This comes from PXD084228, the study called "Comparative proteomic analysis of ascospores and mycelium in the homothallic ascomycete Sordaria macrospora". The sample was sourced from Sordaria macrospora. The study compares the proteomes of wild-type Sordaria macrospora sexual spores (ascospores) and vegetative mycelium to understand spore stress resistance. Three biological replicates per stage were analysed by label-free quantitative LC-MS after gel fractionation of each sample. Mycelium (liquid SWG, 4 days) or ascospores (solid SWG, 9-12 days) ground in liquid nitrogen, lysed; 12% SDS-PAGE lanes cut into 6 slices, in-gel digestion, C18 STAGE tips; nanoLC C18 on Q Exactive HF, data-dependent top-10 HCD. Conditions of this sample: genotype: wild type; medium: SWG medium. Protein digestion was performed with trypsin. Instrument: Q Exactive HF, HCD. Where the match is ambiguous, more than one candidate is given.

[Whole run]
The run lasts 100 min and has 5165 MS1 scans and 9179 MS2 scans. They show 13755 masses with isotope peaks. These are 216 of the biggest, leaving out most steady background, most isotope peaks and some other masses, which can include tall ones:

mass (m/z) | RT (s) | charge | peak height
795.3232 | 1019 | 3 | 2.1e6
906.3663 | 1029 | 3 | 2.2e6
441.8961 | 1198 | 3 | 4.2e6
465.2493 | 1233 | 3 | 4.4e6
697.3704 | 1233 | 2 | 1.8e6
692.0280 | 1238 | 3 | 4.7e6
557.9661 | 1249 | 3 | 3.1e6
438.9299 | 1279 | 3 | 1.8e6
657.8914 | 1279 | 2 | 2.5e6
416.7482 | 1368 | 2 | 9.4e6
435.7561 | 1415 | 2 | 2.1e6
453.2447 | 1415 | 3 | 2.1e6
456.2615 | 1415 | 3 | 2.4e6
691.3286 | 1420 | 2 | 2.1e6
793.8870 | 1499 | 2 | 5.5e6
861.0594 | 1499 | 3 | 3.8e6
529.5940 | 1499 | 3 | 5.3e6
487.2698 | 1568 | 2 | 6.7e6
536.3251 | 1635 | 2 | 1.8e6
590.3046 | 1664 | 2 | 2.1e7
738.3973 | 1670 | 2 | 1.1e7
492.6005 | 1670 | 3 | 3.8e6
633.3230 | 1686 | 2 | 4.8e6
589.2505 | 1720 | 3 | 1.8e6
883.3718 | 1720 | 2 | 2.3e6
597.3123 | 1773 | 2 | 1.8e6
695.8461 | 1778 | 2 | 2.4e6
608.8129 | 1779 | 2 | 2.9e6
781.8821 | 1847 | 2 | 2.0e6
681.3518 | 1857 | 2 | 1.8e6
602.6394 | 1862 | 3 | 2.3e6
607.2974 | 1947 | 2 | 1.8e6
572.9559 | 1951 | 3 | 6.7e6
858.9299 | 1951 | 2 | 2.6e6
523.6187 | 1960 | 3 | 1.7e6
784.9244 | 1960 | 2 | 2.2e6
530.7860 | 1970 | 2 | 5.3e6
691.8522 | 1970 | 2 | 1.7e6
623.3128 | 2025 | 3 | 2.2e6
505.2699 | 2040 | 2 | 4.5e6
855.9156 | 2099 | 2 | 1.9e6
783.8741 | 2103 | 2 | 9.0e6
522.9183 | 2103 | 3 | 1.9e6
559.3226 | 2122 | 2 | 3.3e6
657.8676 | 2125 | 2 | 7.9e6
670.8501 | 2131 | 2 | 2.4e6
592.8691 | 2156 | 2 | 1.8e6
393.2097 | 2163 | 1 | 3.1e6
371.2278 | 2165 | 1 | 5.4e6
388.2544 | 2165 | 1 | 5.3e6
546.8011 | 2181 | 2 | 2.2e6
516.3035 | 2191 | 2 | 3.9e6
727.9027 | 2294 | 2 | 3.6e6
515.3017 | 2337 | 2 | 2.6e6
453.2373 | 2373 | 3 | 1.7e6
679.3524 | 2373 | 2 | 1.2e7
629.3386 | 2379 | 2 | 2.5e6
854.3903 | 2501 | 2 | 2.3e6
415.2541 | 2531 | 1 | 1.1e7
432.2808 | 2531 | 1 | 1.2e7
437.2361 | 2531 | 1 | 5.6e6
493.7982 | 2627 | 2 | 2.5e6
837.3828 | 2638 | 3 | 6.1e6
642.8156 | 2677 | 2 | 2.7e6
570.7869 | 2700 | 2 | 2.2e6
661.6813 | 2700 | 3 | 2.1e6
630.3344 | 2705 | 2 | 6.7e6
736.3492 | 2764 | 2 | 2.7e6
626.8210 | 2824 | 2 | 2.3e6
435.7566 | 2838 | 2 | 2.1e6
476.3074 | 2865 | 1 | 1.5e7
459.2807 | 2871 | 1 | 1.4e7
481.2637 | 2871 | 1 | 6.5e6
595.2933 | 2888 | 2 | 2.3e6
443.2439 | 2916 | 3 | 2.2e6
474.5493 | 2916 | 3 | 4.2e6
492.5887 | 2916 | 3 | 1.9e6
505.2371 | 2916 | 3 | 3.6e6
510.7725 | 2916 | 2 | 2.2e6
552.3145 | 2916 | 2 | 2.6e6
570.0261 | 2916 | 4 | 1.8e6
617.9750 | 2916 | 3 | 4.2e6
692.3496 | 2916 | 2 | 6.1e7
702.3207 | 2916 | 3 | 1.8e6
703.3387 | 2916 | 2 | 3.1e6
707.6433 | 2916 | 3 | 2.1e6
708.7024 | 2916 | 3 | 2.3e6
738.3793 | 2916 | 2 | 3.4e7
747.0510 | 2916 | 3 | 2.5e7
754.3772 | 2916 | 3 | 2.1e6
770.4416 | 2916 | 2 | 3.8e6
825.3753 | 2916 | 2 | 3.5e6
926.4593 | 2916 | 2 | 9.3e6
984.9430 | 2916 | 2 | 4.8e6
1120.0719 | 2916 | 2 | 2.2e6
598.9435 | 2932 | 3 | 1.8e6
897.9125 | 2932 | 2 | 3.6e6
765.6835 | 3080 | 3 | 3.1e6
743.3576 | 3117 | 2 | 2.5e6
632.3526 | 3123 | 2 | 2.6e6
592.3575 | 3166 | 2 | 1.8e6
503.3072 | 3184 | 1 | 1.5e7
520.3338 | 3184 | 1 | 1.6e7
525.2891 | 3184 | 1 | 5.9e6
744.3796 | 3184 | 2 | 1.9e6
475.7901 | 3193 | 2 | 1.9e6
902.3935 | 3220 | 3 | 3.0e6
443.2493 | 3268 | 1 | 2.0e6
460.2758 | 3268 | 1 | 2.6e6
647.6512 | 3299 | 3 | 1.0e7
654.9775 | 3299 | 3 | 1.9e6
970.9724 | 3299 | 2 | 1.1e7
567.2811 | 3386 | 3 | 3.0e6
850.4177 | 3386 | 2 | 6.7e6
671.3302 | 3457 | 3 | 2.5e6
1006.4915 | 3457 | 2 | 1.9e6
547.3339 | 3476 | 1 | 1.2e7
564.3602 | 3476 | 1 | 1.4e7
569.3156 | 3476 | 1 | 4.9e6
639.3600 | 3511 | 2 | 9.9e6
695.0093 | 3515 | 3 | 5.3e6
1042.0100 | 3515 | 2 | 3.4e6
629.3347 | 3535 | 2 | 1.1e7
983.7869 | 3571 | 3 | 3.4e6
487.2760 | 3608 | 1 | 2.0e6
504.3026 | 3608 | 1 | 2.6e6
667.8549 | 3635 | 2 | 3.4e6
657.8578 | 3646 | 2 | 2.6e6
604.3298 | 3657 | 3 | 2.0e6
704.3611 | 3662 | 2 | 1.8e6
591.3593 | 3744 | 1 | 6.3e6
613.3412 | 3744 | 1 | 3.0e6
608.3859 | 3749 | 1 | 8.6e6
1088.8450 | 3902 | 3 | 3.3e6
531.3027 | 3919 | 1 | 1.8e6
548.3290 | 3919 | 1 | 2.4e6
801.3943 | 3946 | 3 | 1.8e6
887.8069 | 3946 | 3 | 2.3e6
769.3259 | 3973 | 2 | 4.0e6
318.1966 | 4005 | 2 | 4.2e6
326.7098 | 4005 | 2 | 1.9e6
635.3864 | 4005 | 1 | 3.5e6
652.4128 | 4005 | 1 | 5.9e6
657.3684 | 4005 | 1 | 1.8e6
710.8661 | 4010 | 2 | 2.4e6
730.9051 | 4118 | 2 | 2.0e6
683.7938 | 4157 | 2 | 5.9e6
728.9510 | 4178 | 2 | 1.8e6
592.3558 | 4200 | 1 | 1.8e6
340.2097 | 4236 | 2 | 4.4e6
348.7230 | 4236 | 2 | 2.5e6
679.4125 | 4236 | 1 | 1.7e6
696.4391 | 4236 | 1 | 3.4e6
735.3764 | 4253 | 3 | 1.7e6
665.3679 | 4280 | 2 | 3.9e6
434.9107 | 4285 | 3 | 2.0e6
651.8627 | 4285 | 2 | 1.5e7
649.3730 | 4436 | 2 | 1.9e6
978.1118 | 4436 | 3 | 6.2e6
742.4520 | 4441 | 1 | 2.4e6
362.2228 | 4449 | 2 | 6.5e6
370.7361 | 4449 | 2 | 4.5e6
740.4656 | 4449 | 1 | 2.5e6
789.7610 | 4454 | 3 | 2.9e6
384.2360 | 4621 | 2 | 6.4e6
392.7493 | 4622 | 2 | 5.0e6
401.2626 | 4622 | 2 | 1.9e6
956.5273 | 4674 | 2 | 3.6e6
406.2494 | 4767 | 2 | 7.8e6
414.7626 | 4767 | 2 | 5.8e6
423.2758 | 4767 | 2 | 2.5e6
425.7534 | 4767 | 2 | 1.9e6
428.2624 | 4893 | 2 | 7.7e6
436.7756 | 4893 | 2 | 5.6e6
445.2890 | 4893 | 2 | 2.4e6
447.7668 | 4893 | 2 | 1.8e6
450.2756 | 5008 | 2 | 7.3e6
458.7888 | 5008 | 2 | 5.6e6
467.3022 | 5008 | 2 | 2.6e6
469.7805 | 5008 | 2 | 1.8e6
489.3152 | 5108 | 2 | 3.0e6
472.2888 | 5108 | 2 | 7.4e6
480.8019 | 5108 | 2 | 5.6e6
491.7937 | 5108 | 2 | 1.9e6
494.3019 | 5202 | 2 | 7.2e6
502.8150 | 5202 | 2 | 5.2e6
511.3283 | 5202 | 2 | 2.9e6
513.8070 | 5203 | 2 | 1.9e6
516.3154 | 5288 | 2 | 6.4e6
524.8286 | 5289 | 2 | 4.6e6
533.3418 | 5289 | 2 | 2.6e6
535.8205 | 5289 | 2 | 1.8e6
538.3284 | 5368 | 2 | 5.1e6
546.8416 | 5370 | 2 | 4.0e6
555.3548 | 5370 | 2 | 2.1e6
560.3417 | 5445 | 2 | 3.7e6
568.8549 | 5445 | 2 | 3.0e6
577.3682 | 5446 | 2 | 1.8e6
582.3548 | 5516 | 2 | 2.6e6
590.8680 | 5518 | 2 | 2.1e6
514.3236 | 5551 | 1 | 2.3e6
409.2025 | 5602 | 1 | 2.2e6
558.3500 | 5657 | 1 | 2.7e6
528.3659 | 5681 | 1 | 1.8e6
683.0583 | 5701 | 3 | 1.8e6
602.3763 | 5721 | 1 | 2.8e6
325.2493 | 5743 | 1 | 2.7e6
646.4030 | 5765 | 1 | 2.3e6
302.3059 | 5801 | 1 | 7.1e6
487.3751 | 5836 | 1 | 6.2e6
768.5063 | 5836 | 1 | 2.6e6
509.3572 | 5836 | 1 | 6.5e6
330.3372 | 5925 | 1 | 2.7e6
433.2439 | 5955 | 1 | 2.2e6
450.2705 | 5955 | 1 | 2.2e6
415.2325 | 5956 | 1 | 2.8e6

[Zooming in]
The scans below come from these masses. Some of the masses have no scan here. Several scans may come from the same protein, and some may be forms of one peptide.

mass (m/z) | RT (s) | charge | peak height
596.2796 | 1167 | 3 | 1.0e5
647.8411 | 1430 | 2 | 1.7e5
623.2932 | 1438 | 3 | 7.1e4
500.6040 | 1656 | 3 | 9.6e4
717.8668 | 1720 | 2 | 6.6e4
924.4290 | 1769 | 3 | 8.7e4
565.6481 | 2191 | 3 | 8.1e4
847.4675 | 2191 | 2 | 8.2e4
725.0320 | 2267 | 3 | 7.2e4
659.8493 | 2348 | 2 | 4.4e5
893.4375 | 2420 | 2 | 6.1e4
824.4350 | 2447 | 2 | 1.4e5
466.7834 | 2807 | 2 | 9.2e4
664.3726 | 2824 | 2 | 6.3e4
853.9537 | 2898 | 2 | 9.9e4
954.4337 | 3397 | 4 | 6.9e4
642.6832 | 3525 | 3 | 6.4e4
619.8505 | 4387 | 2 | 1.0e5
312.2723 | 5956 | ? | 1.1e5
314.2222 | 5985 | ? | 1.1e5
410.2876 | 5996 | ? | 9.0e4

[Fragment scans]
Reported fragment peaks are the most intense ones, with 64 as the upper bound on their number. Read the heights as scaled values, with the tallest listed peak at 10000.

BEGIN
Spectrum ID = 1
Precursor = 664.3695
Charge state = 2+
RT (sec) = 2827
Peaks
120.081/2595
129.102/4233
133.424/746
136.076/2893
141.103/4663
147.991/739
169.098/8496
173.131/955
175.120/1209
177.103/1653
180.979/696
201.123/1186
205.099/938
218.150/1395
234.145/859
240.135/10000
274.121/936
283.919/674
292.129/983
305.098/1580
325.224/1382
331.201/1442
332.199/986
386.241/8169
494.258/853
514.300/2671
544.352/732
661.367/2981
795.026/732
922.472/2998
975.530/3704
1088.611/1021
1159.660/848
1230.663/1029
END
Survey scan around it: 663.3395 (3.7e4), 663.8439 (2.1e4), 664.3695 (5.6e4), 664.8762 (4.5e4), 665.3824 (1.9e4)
Identified fragments:
m/z 120.081: immonium F
m/z 129.102: y1-H2O
m/z 141.103: a2
m/z 169.098: b2
m/z 177.103: internal FG-CO
m/z 201.123: y2-NH3
m/z 205.099: internal FG
m/z 218.150: y2
m/z 240.135: b3
m/z 386.241: y4
m/z 514.300: y6
m/z 661.367: y7
m/z 975.530: y10
m/z 1088.611: y11
m/z 1159.660: y12
Best hit: PAALSNLFGAPAAK (99%)
Protein: RanBD1 domain-containing protein (SMACR_06564, A0A8S8ZUH4)

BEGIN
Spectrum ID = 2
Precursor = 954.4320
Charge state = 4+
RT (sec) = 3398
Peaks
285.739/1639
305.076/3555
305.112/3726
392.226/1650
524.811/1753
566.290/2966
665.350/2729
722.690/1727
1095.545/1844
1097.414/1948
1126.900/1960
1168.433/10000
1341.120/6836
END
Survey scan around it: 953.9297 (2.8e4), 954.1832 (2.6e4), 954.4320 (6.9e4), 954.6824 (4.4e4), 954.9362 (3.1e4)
Identified fragments:
m/z 566.290: y4
m/z 665.350: y5
m/z 1095.545: y9
m/z 1097.414: b11
m/z 1168.433: b12
Best hit: DAQGTHADGDEAPQEQISLVEGGPGEEDESVVYEVR isolated at M+2 (50%)
Protein: RanBD1 domain-containing protein (SMACR_06564, A0A8S8ZUH4), if the peptide is right

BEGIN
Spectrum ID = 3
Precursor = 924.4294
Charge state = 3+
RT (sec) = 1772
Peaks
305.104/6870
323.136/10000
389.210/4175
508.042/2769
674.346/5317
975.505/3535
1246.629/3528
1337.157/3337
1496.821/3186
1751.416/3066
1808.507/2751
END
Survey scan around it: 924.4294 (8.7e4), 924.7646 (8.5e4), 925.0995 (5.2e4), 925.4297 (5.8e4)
Identified fragments:
m/z 389.210: y3
m/z 674.346: y6
m/z 975.505: y9
m/z 1246.629: y12
Best hit: EAGTENSGDQVATHQAAETTVGLDVDR (60%)
Protein: Uncharacterized protein (SMACR_01923, A0A8S8ZCA2), if the peptide is right

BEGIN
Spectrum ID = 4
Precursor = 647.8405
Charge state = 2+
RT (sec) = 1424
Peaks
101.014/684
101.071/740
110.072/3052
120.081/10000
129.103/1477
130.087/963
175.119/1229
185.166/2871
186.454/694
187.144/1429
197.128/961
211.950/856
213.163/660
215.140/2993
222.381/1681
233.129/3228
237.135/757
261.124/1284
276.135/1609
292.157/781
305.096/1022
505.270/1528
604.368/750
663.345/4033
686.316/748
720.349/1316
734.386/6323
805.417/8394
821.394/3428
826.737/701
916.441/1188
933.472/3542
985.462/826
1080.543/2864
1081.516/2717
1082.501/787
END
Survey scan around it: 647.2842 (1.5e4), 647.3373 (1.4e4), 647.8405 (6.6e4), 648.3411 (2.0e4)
Identified fragments:
m/z 101.071: immonium Q
m/z 120.081: immonium F
m/z 175.119: y1
m/z 187.144: a2
m/z 197.128: b2-H2O
m/z 215.140: b2
m/z 276.135: internal FQ
m/z 505.270: y5
m/z 663.345: y7
m/z 734.386: y8
m/z 805.417: y9
m/z 916.441: y10-NH3
m/z 933.472: y10
m/z 1080.543: y11
Best hit: ITFQAASATGATR (99%)
Protein: RanBD1 domain-containing protein (SMACR_06564, A0A8S8ZUH4)

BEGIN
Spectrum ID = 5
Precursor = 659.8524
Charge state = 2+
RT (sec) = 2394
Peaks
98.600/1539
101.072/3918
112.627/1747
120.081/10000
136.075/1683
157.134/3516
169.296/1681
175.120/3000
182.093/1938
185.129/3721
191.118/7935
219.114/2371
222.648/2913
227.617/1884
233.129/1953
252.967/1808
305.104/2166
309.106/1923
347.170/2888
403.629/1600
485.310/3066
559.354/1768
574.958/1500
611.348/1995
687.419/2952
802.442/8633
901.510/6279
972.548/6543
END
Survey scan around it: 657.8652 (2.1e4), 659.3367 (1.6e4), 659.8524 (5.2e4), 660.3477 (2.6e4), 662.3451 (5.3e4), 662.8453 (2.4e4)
Identified fragments:
m/z 101.072: immonium Q
m/z 120.081: immonium F
m/z 157.134: internal LA-CO
m/z 175.120: y1
m/z 185.129: internal LA
m/z 191.118: a2
m/z 219.114: b2
m/z 347.170: b3
m/z 559.354: y5
m/z 687.419: y6
m/z 802.442: y7
m/z 901.510: y8
m/z 972.548: y9
Best hit: AFQAVDQSILAR (90%)
Protein: FHF complex subunit HOOK-interacting protein C-terminal domain-containing protein (SMACR_07965, A0A8S8ZMQ1)

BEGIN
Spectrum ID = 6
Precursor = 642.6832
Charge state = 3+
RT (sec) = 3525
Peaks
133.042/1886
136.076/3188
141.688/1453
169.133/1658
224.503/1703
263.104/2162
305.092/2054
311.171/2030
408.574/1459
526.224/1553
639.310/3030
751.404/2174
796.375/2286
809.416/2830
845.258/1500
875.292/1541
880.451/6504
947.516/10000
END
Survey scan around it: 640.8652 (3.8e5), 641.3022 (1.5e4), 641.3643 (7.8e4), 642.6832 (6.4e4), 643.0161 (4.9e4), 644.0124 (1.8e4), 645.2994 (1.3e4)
Identified fragments:
m/z 311.171: internal PVN
m/z 526.224: b5
m/z 639.310: b6
m/z 751.404: y6
m/z 809.416: b8
m/z 880.451: b9
m/z 947.516: y8
Best hit: HSTAELLGAVPVNTELFK (90%)
Protein: RanBD1 domain-containing protein (SMACR_06564, A0A8S8ZUH4)

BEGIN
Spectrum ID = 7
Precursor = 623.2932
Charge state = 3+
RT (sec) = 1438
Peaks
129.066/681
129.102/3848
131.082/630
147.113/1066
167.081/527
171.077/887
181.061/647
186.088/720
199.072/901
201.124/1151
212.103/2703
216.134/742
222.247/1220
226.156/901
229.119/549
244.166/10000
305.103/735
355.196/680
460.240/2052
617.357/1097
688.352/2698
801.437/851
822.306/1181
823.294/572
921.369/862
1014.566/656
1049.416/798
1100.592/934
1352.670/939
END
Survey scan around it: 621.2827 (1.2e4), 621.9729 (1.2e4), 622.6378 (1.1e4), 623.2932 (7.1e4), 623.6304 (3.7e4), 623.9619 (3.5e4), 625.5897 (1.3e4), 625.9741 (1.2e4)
Identified fragments:
m/z 129.102: y1-H2O
m/z 147.113: y1
m/z 186.088: internal GQ
m/z 199.072: b2-H2O
m/z 201.124: internal IS
m/z 226.156: y2-H2O
m/z 229.119: internal ID
m/z 244.166: y2
m/z 355.196: y3-H2O
m/z 460.240: y4
m/z 688.352: y6
m/z 801.437: y7
m/z 822.306: b8-H2O
m/z 823.294: b8-NH3
m/z 921.369: b9-H2O
Best hit: ESGQEGHDVQIDISEPK (90%)
Protein: Uncharacterized protein (SMACR_01923, A0A8S8ZCA2)

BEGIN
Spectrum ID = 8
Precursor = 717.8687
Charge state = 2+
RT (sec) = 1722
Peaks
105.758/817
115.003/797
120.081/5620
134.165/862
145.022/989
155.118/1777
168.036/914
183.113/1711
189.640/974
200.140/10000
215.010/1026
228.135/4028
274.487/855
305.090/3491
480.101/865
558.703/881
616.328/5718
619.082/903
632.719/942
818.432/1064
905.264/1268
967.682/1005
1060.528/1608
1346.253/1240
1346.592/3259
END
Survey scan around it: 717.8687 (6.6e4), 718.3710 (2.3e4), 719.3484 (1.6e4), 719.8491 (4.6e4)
Identified fragments:
m/z 120.081: immonium F
m/z 200.140: a2
m/z 228.135: b2
m/z 616.328: y6
m/z 818.432: y8
m/z 1060.528: y11
Best hit: NLFGNATTPAAETK (90%)
Protein: RanBD1 domain-containing protein (SMACR_06564, A0A8S8ZUH4)

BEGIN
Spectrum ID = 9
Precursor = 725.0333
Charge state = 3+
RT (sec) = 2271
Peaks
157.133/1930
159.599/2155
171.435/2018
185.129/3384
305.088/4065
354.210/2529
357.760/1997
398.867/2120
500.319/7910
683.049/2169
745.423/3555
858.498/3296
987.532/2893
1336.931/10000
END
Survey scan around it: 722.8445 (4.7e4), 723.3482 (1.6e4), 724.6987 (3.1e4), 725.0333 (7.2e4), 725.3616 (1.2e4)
Identified fragments:
m/z 157.133: a2
m/z 185.129: b2
m/z 500.319: y4
m/z 745.423: y7
m/z 858.498: y8
m/z 987.532: y9
Best hit: LAQSFSSTDFTELSSAPQKK isolated at M+1 (90%)
Protein: RanBD1 domain-containing protein (SMACR_06564, A0A8S8ZUH4)

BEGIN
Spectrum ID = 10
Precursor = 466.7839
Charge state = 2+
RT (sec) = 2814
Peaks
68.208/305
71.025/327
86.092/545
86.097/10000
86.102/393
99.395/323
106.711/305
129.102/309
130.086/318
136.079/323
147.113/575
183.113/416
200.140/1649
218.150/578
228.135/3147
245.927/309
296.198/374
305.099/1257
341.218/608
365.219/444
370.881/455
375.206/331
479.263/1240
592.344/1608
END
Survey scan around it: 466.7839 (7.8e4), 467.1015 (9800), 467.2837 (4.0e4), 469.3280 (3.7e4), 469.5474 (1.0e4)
Identified fragments:
m/z 86.097: immonium L/I
m/z 129.102: y1-H2O
m/z 130.086: y1-NH3
m/z 147.113: y1
m/z 200.140: a2
m/z 218.150: y2
m/z 228.135: b2
m/z 341.218: b3
m/z 365.219: y3
m/z 375.206: internal LNF
m/z 479.263: y4
m/z 592.344: y5
Best hit: INILNFAK (99%)
Protein: RanBD1 domain-containing protein (SMACR_06564, A0A8S8ZUH4)

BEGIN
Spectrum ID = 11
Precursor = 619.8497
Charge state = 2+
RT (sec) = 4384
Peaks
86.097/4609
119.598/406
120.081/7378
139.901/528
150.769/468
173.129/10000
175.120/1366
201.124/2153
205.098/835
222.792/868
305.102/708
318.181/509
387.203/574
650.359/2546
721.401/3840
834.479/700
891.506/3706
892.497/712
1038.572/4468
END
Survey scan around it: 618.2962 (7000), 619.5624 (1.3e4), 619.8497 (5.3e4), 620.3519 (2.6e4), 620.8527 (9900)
Identified fragments:
m/z 86.097: immonium L/I
m/z 120.081: immonium F
m/z 173.129: a2
m/z 175.120: y1
m/z 201.124: b2
m/z 205.098: internal FG
m/z 318.181: internal IFG
m/z 387.203: b4-H2O
m/z 650.359: y5
m/z 721.401: y6
m/z 834.479: y7
m/z 891.506: y8
m/z 1038.572: y9
Best hit: SIFGLATNLFR (99%)
Protein: RanBD1 domain-containing protein (SMACR_06564, A0A8S8ZUH4)

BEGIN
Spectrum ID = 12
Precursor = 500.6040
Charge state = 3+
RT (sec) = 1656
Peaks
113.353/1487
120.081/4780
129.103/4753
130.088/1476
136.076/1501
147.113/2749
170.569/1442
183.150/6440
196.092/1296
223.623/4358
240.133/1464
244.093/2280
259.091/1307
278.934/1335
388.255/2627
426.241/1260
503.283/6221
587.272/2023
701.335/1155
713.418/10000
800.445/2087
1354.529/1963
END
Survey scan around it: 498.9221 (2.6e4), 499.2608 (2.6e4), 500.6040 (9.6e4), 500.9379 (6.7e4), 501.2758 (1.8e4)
Identified fragments:
m/z 129.103: y1-H2O
m/z 130.088: y1-NH3
m/z 147.113: y1
m/z 244.093: internal DGA
m/z 259.091: internal EE
m/z 388.255: y4
m/z 503.283: y5
m/z 587.272: b5
m/z 713.418: y7
m/z 800.445: y8
Best hit: KAEEELSPIDGALK (90%)
Protein: RanBD1 domain-containing protein (SMACR_06564, A0A8S8ZUH4)

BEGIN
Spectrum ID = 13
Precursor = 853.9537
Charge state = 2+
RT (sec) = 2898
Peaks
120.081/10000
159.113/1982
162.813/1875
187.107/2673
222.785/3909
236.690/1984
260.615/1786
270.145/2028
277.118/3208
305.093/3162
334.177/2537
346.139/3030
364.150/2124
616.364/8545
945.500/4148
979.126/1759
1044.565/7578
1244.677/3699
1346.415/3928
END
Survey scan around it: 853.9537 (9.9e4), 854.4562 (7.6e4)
Identified fragments:
m/z 120.081: immonium F
m/z 159.113: a2
m/z 187.107: b2
m/z 270.145: internal PTA
m/z 277.118: internal FE
m/z 334.177: b3
m/z 346.139: internal FES-H2O
m/z 364.150: internal FES
m/z 616.364: y6
m/z 945.500: y9
m/z 1044.565: y10
m/z 1244.677: y12
Best hit: SVFESIVNNTPTATVK (90%)
Protein: RanBD1 domain-containing protein (SMACR_06564, A0A8S8ZUH4)

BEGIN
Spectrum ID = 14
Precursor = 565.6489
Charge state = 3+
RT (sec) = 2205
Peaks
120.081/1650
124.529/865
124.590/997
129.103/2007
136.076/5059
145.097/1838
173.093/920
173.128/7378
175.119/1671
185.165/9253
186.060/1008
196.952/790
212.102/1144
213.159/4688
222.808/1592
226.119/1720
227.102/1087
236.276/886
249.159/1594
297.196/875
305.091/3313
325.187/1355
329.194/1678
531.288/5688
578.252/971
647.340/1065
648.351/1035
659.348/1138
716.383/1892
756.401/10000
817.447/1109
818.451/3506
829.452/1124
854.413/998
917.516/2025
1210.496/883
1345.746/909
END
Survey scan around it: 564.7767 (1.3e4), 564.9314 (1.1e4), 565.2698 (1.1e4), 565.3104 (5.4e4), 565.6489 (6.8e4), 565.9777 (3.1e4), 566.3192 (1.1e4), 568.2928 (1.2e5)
Identified fragments:
m/z 175.119: y1
m/z 185.165: a2
m/z 212.102: internal PGG
m/z 213.159: b2
m/z 325.187: internal PGGL
m/z 329.194: y3
m/z 531.288: y5
m/z 659.348: y6
m/z 756.401: y7
Best hit: IVPGGLNSSLPQTTPGR isolated at M+1 (90%)
Protein: RanBD1 domain-containing protein (SMACR_06564, A0A8S8ZUH4)

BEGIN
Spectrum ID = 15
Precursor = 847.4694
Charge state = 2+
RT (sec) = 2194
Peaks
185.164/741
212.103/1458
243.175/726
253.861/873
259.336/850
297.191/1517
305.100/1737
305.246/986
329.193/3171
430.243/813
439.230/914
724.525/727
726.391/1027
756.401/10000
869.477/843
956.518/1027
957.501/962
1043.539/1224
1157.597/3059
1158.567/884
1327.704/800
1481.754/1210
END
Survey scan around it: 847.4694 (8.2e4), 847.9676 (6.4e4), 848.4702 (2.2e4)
Identified fragments:
m/z 185.164: a2
m/z 212.103: internal PGG
m/z 329.193: y3
m/z 430.243: y4
m/z 439.230: internal PGGLN
m/z 756.401: y7
m/z 869.477: y8
m/z 956.518: y9
m/z 1043.539: y10
m/z 1157.597: y11
m/z 1327.704: y13
m/z 1481.754: y15
Best hit: IVPGGLNSSLPQTTPGR (99%)
Protein: RanBD1 domain-containing protein (SMACR_06564, A0A8S8ZUH4)

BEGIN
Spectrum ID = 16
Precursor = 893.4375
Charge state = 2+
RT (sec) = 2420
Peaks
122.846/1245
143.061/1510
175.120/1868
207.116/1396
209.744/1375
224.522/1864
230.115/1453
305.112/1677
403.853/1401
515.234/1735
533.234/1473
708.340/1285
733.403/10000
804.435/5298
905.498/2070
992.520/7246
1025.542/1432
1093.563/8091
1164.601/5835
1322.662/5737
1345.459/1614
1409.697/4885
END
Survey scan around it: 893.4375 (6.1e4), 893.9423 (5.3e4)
Identified fragments:
m/z 175.120: y1
m/z 230.115: b3
m/z 733.403: y6
m/z 804.435: y7
m/z 905.498: y8
m/z 992.520: y9
m/z 1093.563: y10
m/z 1164.601: y11
m/z 1322.662: y13
m/z 1409.697: y14
Best hit: AASFSGTATSTAPSNIFR (90%)
Protein: RanBD1 domain-containing protein (SMACR_06564, A0A8S8ZUH4)

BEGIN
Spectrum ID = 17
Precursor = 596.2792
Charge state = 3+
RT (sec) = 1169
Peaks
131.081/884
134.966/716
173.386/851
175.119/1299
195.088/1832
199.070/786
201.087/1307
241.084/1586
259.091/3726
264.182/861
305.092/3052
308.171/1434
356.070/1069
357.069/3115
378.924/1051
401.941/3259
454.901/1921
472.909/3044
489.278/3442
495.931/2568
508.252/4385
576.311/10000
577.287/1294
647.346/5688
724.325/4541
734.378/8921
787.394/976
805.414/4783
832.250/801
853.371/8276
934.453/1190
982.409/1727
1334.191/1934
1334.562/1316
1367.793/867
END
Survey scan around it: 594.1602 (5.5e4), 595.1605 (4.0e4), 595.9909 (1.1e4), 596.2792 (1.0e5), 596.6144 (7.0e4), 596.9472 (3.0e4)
Identified fragments:
m/z 175.119: y1
m/z 195.088: b2
m/z 201.087: internal AE
m/z 241.084: internal EE-H2O
m/z 259.091: internal EE
m/z 308.171: b3
m/z 489.278: y4
m/z 508.252: b5
m/z 576.311: y5
m/z 647.346: y6
m/z 724.325: b7
m/z 734.378: y7
m/z 805.414: y8
m/z 853.371: b8
m/z 934.453: y9
m/z 982.409: b9
Best hit: HGIAESEEEASASSNLR (99%)
Protein: RanBD1 domain-containing protein (SMACR_06564, A0A8S8ZUH4)

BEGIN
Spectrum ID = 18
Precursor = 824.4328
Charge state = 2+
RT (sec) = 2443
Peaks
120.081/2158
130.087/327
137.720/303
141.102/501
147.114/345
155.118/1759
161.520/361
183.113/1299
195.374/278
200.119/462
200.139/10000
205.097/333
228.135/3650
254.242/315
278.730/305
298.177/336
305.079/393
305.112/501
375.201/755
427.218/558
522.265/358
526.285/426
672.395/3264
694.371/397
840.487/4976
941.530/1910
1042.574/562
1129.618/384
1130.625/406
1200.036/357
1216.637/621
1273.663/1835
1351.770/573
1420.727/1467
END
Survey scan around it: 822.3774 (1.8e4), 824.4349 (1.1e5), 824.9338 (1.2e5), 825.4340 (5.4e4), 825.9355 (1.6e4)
Identified fragments:
m/z 120.081: immonium F
m/z 130.087: y1-NH3
m/z 147.114: y1
m/z 200.139: a2
m/z 205.097: internal FG
m/z 228.135: b2
m/z 298.177: internal PVT
m/z 375.201: b3
m/z 427.218: internal PVTE
m/z 526.285: internal PVTEV
m/z 672.395: y6
m/z 840.487: y8
m/z 941.530: y9
m/z 1042.574: y10
m/z 1129.618: y11
m/z 1130.625: y11 13C
m/z 1216.637: y12
m/z 1273.663: b13
m/z 1420.727: y14
Best hit: NIFGSSTTPAPVTEVK (99%)
Protein: RanBD1 domain-containing protein (SMACR_06564, A0A8S8ZUH4)

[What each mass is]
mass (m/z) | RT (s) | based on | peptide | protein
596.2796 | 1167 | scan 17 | HGIAESEEEASASSNLR | RanBD1 domain-containing protein (A0A8S8ZUH4)
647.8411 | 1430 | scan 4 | ITFQAASATGATR | RanBD1 domain-containing protein (A0A8S8ZUH4)
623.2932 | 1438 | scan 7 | ESGQEGHDVQIDISEPK | Uncharacterized protein (A0A8S8ZCA2)
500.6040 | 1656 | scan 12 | KAEEELSPIDGALK | RanBD1 domain-containing protein (A0A8S8ZUH4)
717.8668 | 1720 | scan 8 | NLFGNATTPAAETK | RanBD1 domain-containing protein (A0A8S8ZUH4)
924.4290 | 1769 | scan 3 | EAGTENSGDQVATHQAAETTVGLDVDR (uncertain) | Uncharacterized protein (A0A8S8ZCA2), if the peptide is right
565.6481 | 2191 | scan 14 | IVPGGLNSSLPQTTPGR isolated at M+1 | RanBD1 domain-containing protein (A0A8S8ZUH4)
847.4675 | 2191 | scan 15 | IVPGGLNSSLPQTTPGR | RanBD1 domain-containing protein (A0A8S8ZUH4)
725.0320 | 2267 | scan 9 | LAQSFSSTDFTELSSAPQKK isolated at M+1 | RanBD1 domain-containing protein (A0A8S8ZUH4)
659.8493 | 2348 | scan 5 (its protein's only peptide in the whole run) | AFQAVDQSILAR | FHF complex subunit HOOK-interacting protein C-terminal domain-containing protein (A0A8S8ZMQ1) (rests on one peptide)
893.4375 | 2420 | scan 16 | AASFSGTATSTAPSNIFR | RanBD1 domain-containing protein (A0A8S8ZUH4)
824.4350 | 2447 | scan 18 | NIFGSSTTPAPVTEVK | RanBD1 domain-containing protein (A0A8S8ZUH4)
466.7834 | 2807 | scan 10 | INILNFAK | RanBD1 domain-containing protein (A0A8S8ZUH4)
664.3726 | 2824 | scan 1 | PAALSNLFGAPAAK | RanBD1 domain-containing protein (A0A8S8ZUH4)
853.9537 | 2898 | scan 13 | SVFESIVNNTPTATVK | RanBD1 domain-containing protein (A0A8S8ZUH4)
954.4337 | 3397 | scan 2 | DAQGTHADGDEAPQEQISLVEGGPGEEDESVVYEVR isolated at M+2 (uncertain) | RanBD1 domain-containing protein (A0A8S8ZUH4), if the peptide is right
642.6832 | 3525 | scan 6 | HSTAELLGAVPVNTELFK | RanBD1 domain-containing protein (A0A8S8ZUH4)
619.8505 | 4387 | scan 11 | SIFGLATNLFR | RanBD1 domain-containing protein (A0A8S8ZUH4)
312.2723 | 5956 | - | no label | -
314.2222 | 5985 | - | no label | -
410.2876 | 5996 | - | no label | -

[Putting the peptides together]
- Scans 1, 4, 6, 8, 9, 10, 11, 12, 13, 14, 15, 16, 17 and 18: 13 peptides of RanBD1 domain-containing protein (SMACR_06564, A0A8S8ZUH4). These scans cover residues 10-20, 85-117, 146-163, 182-198, 202-219, 294-301, 336-352, 360-373, 432-447, 632-645, 889-904 and 935-948 of its 1391 residues. Scan 2 may belong here too.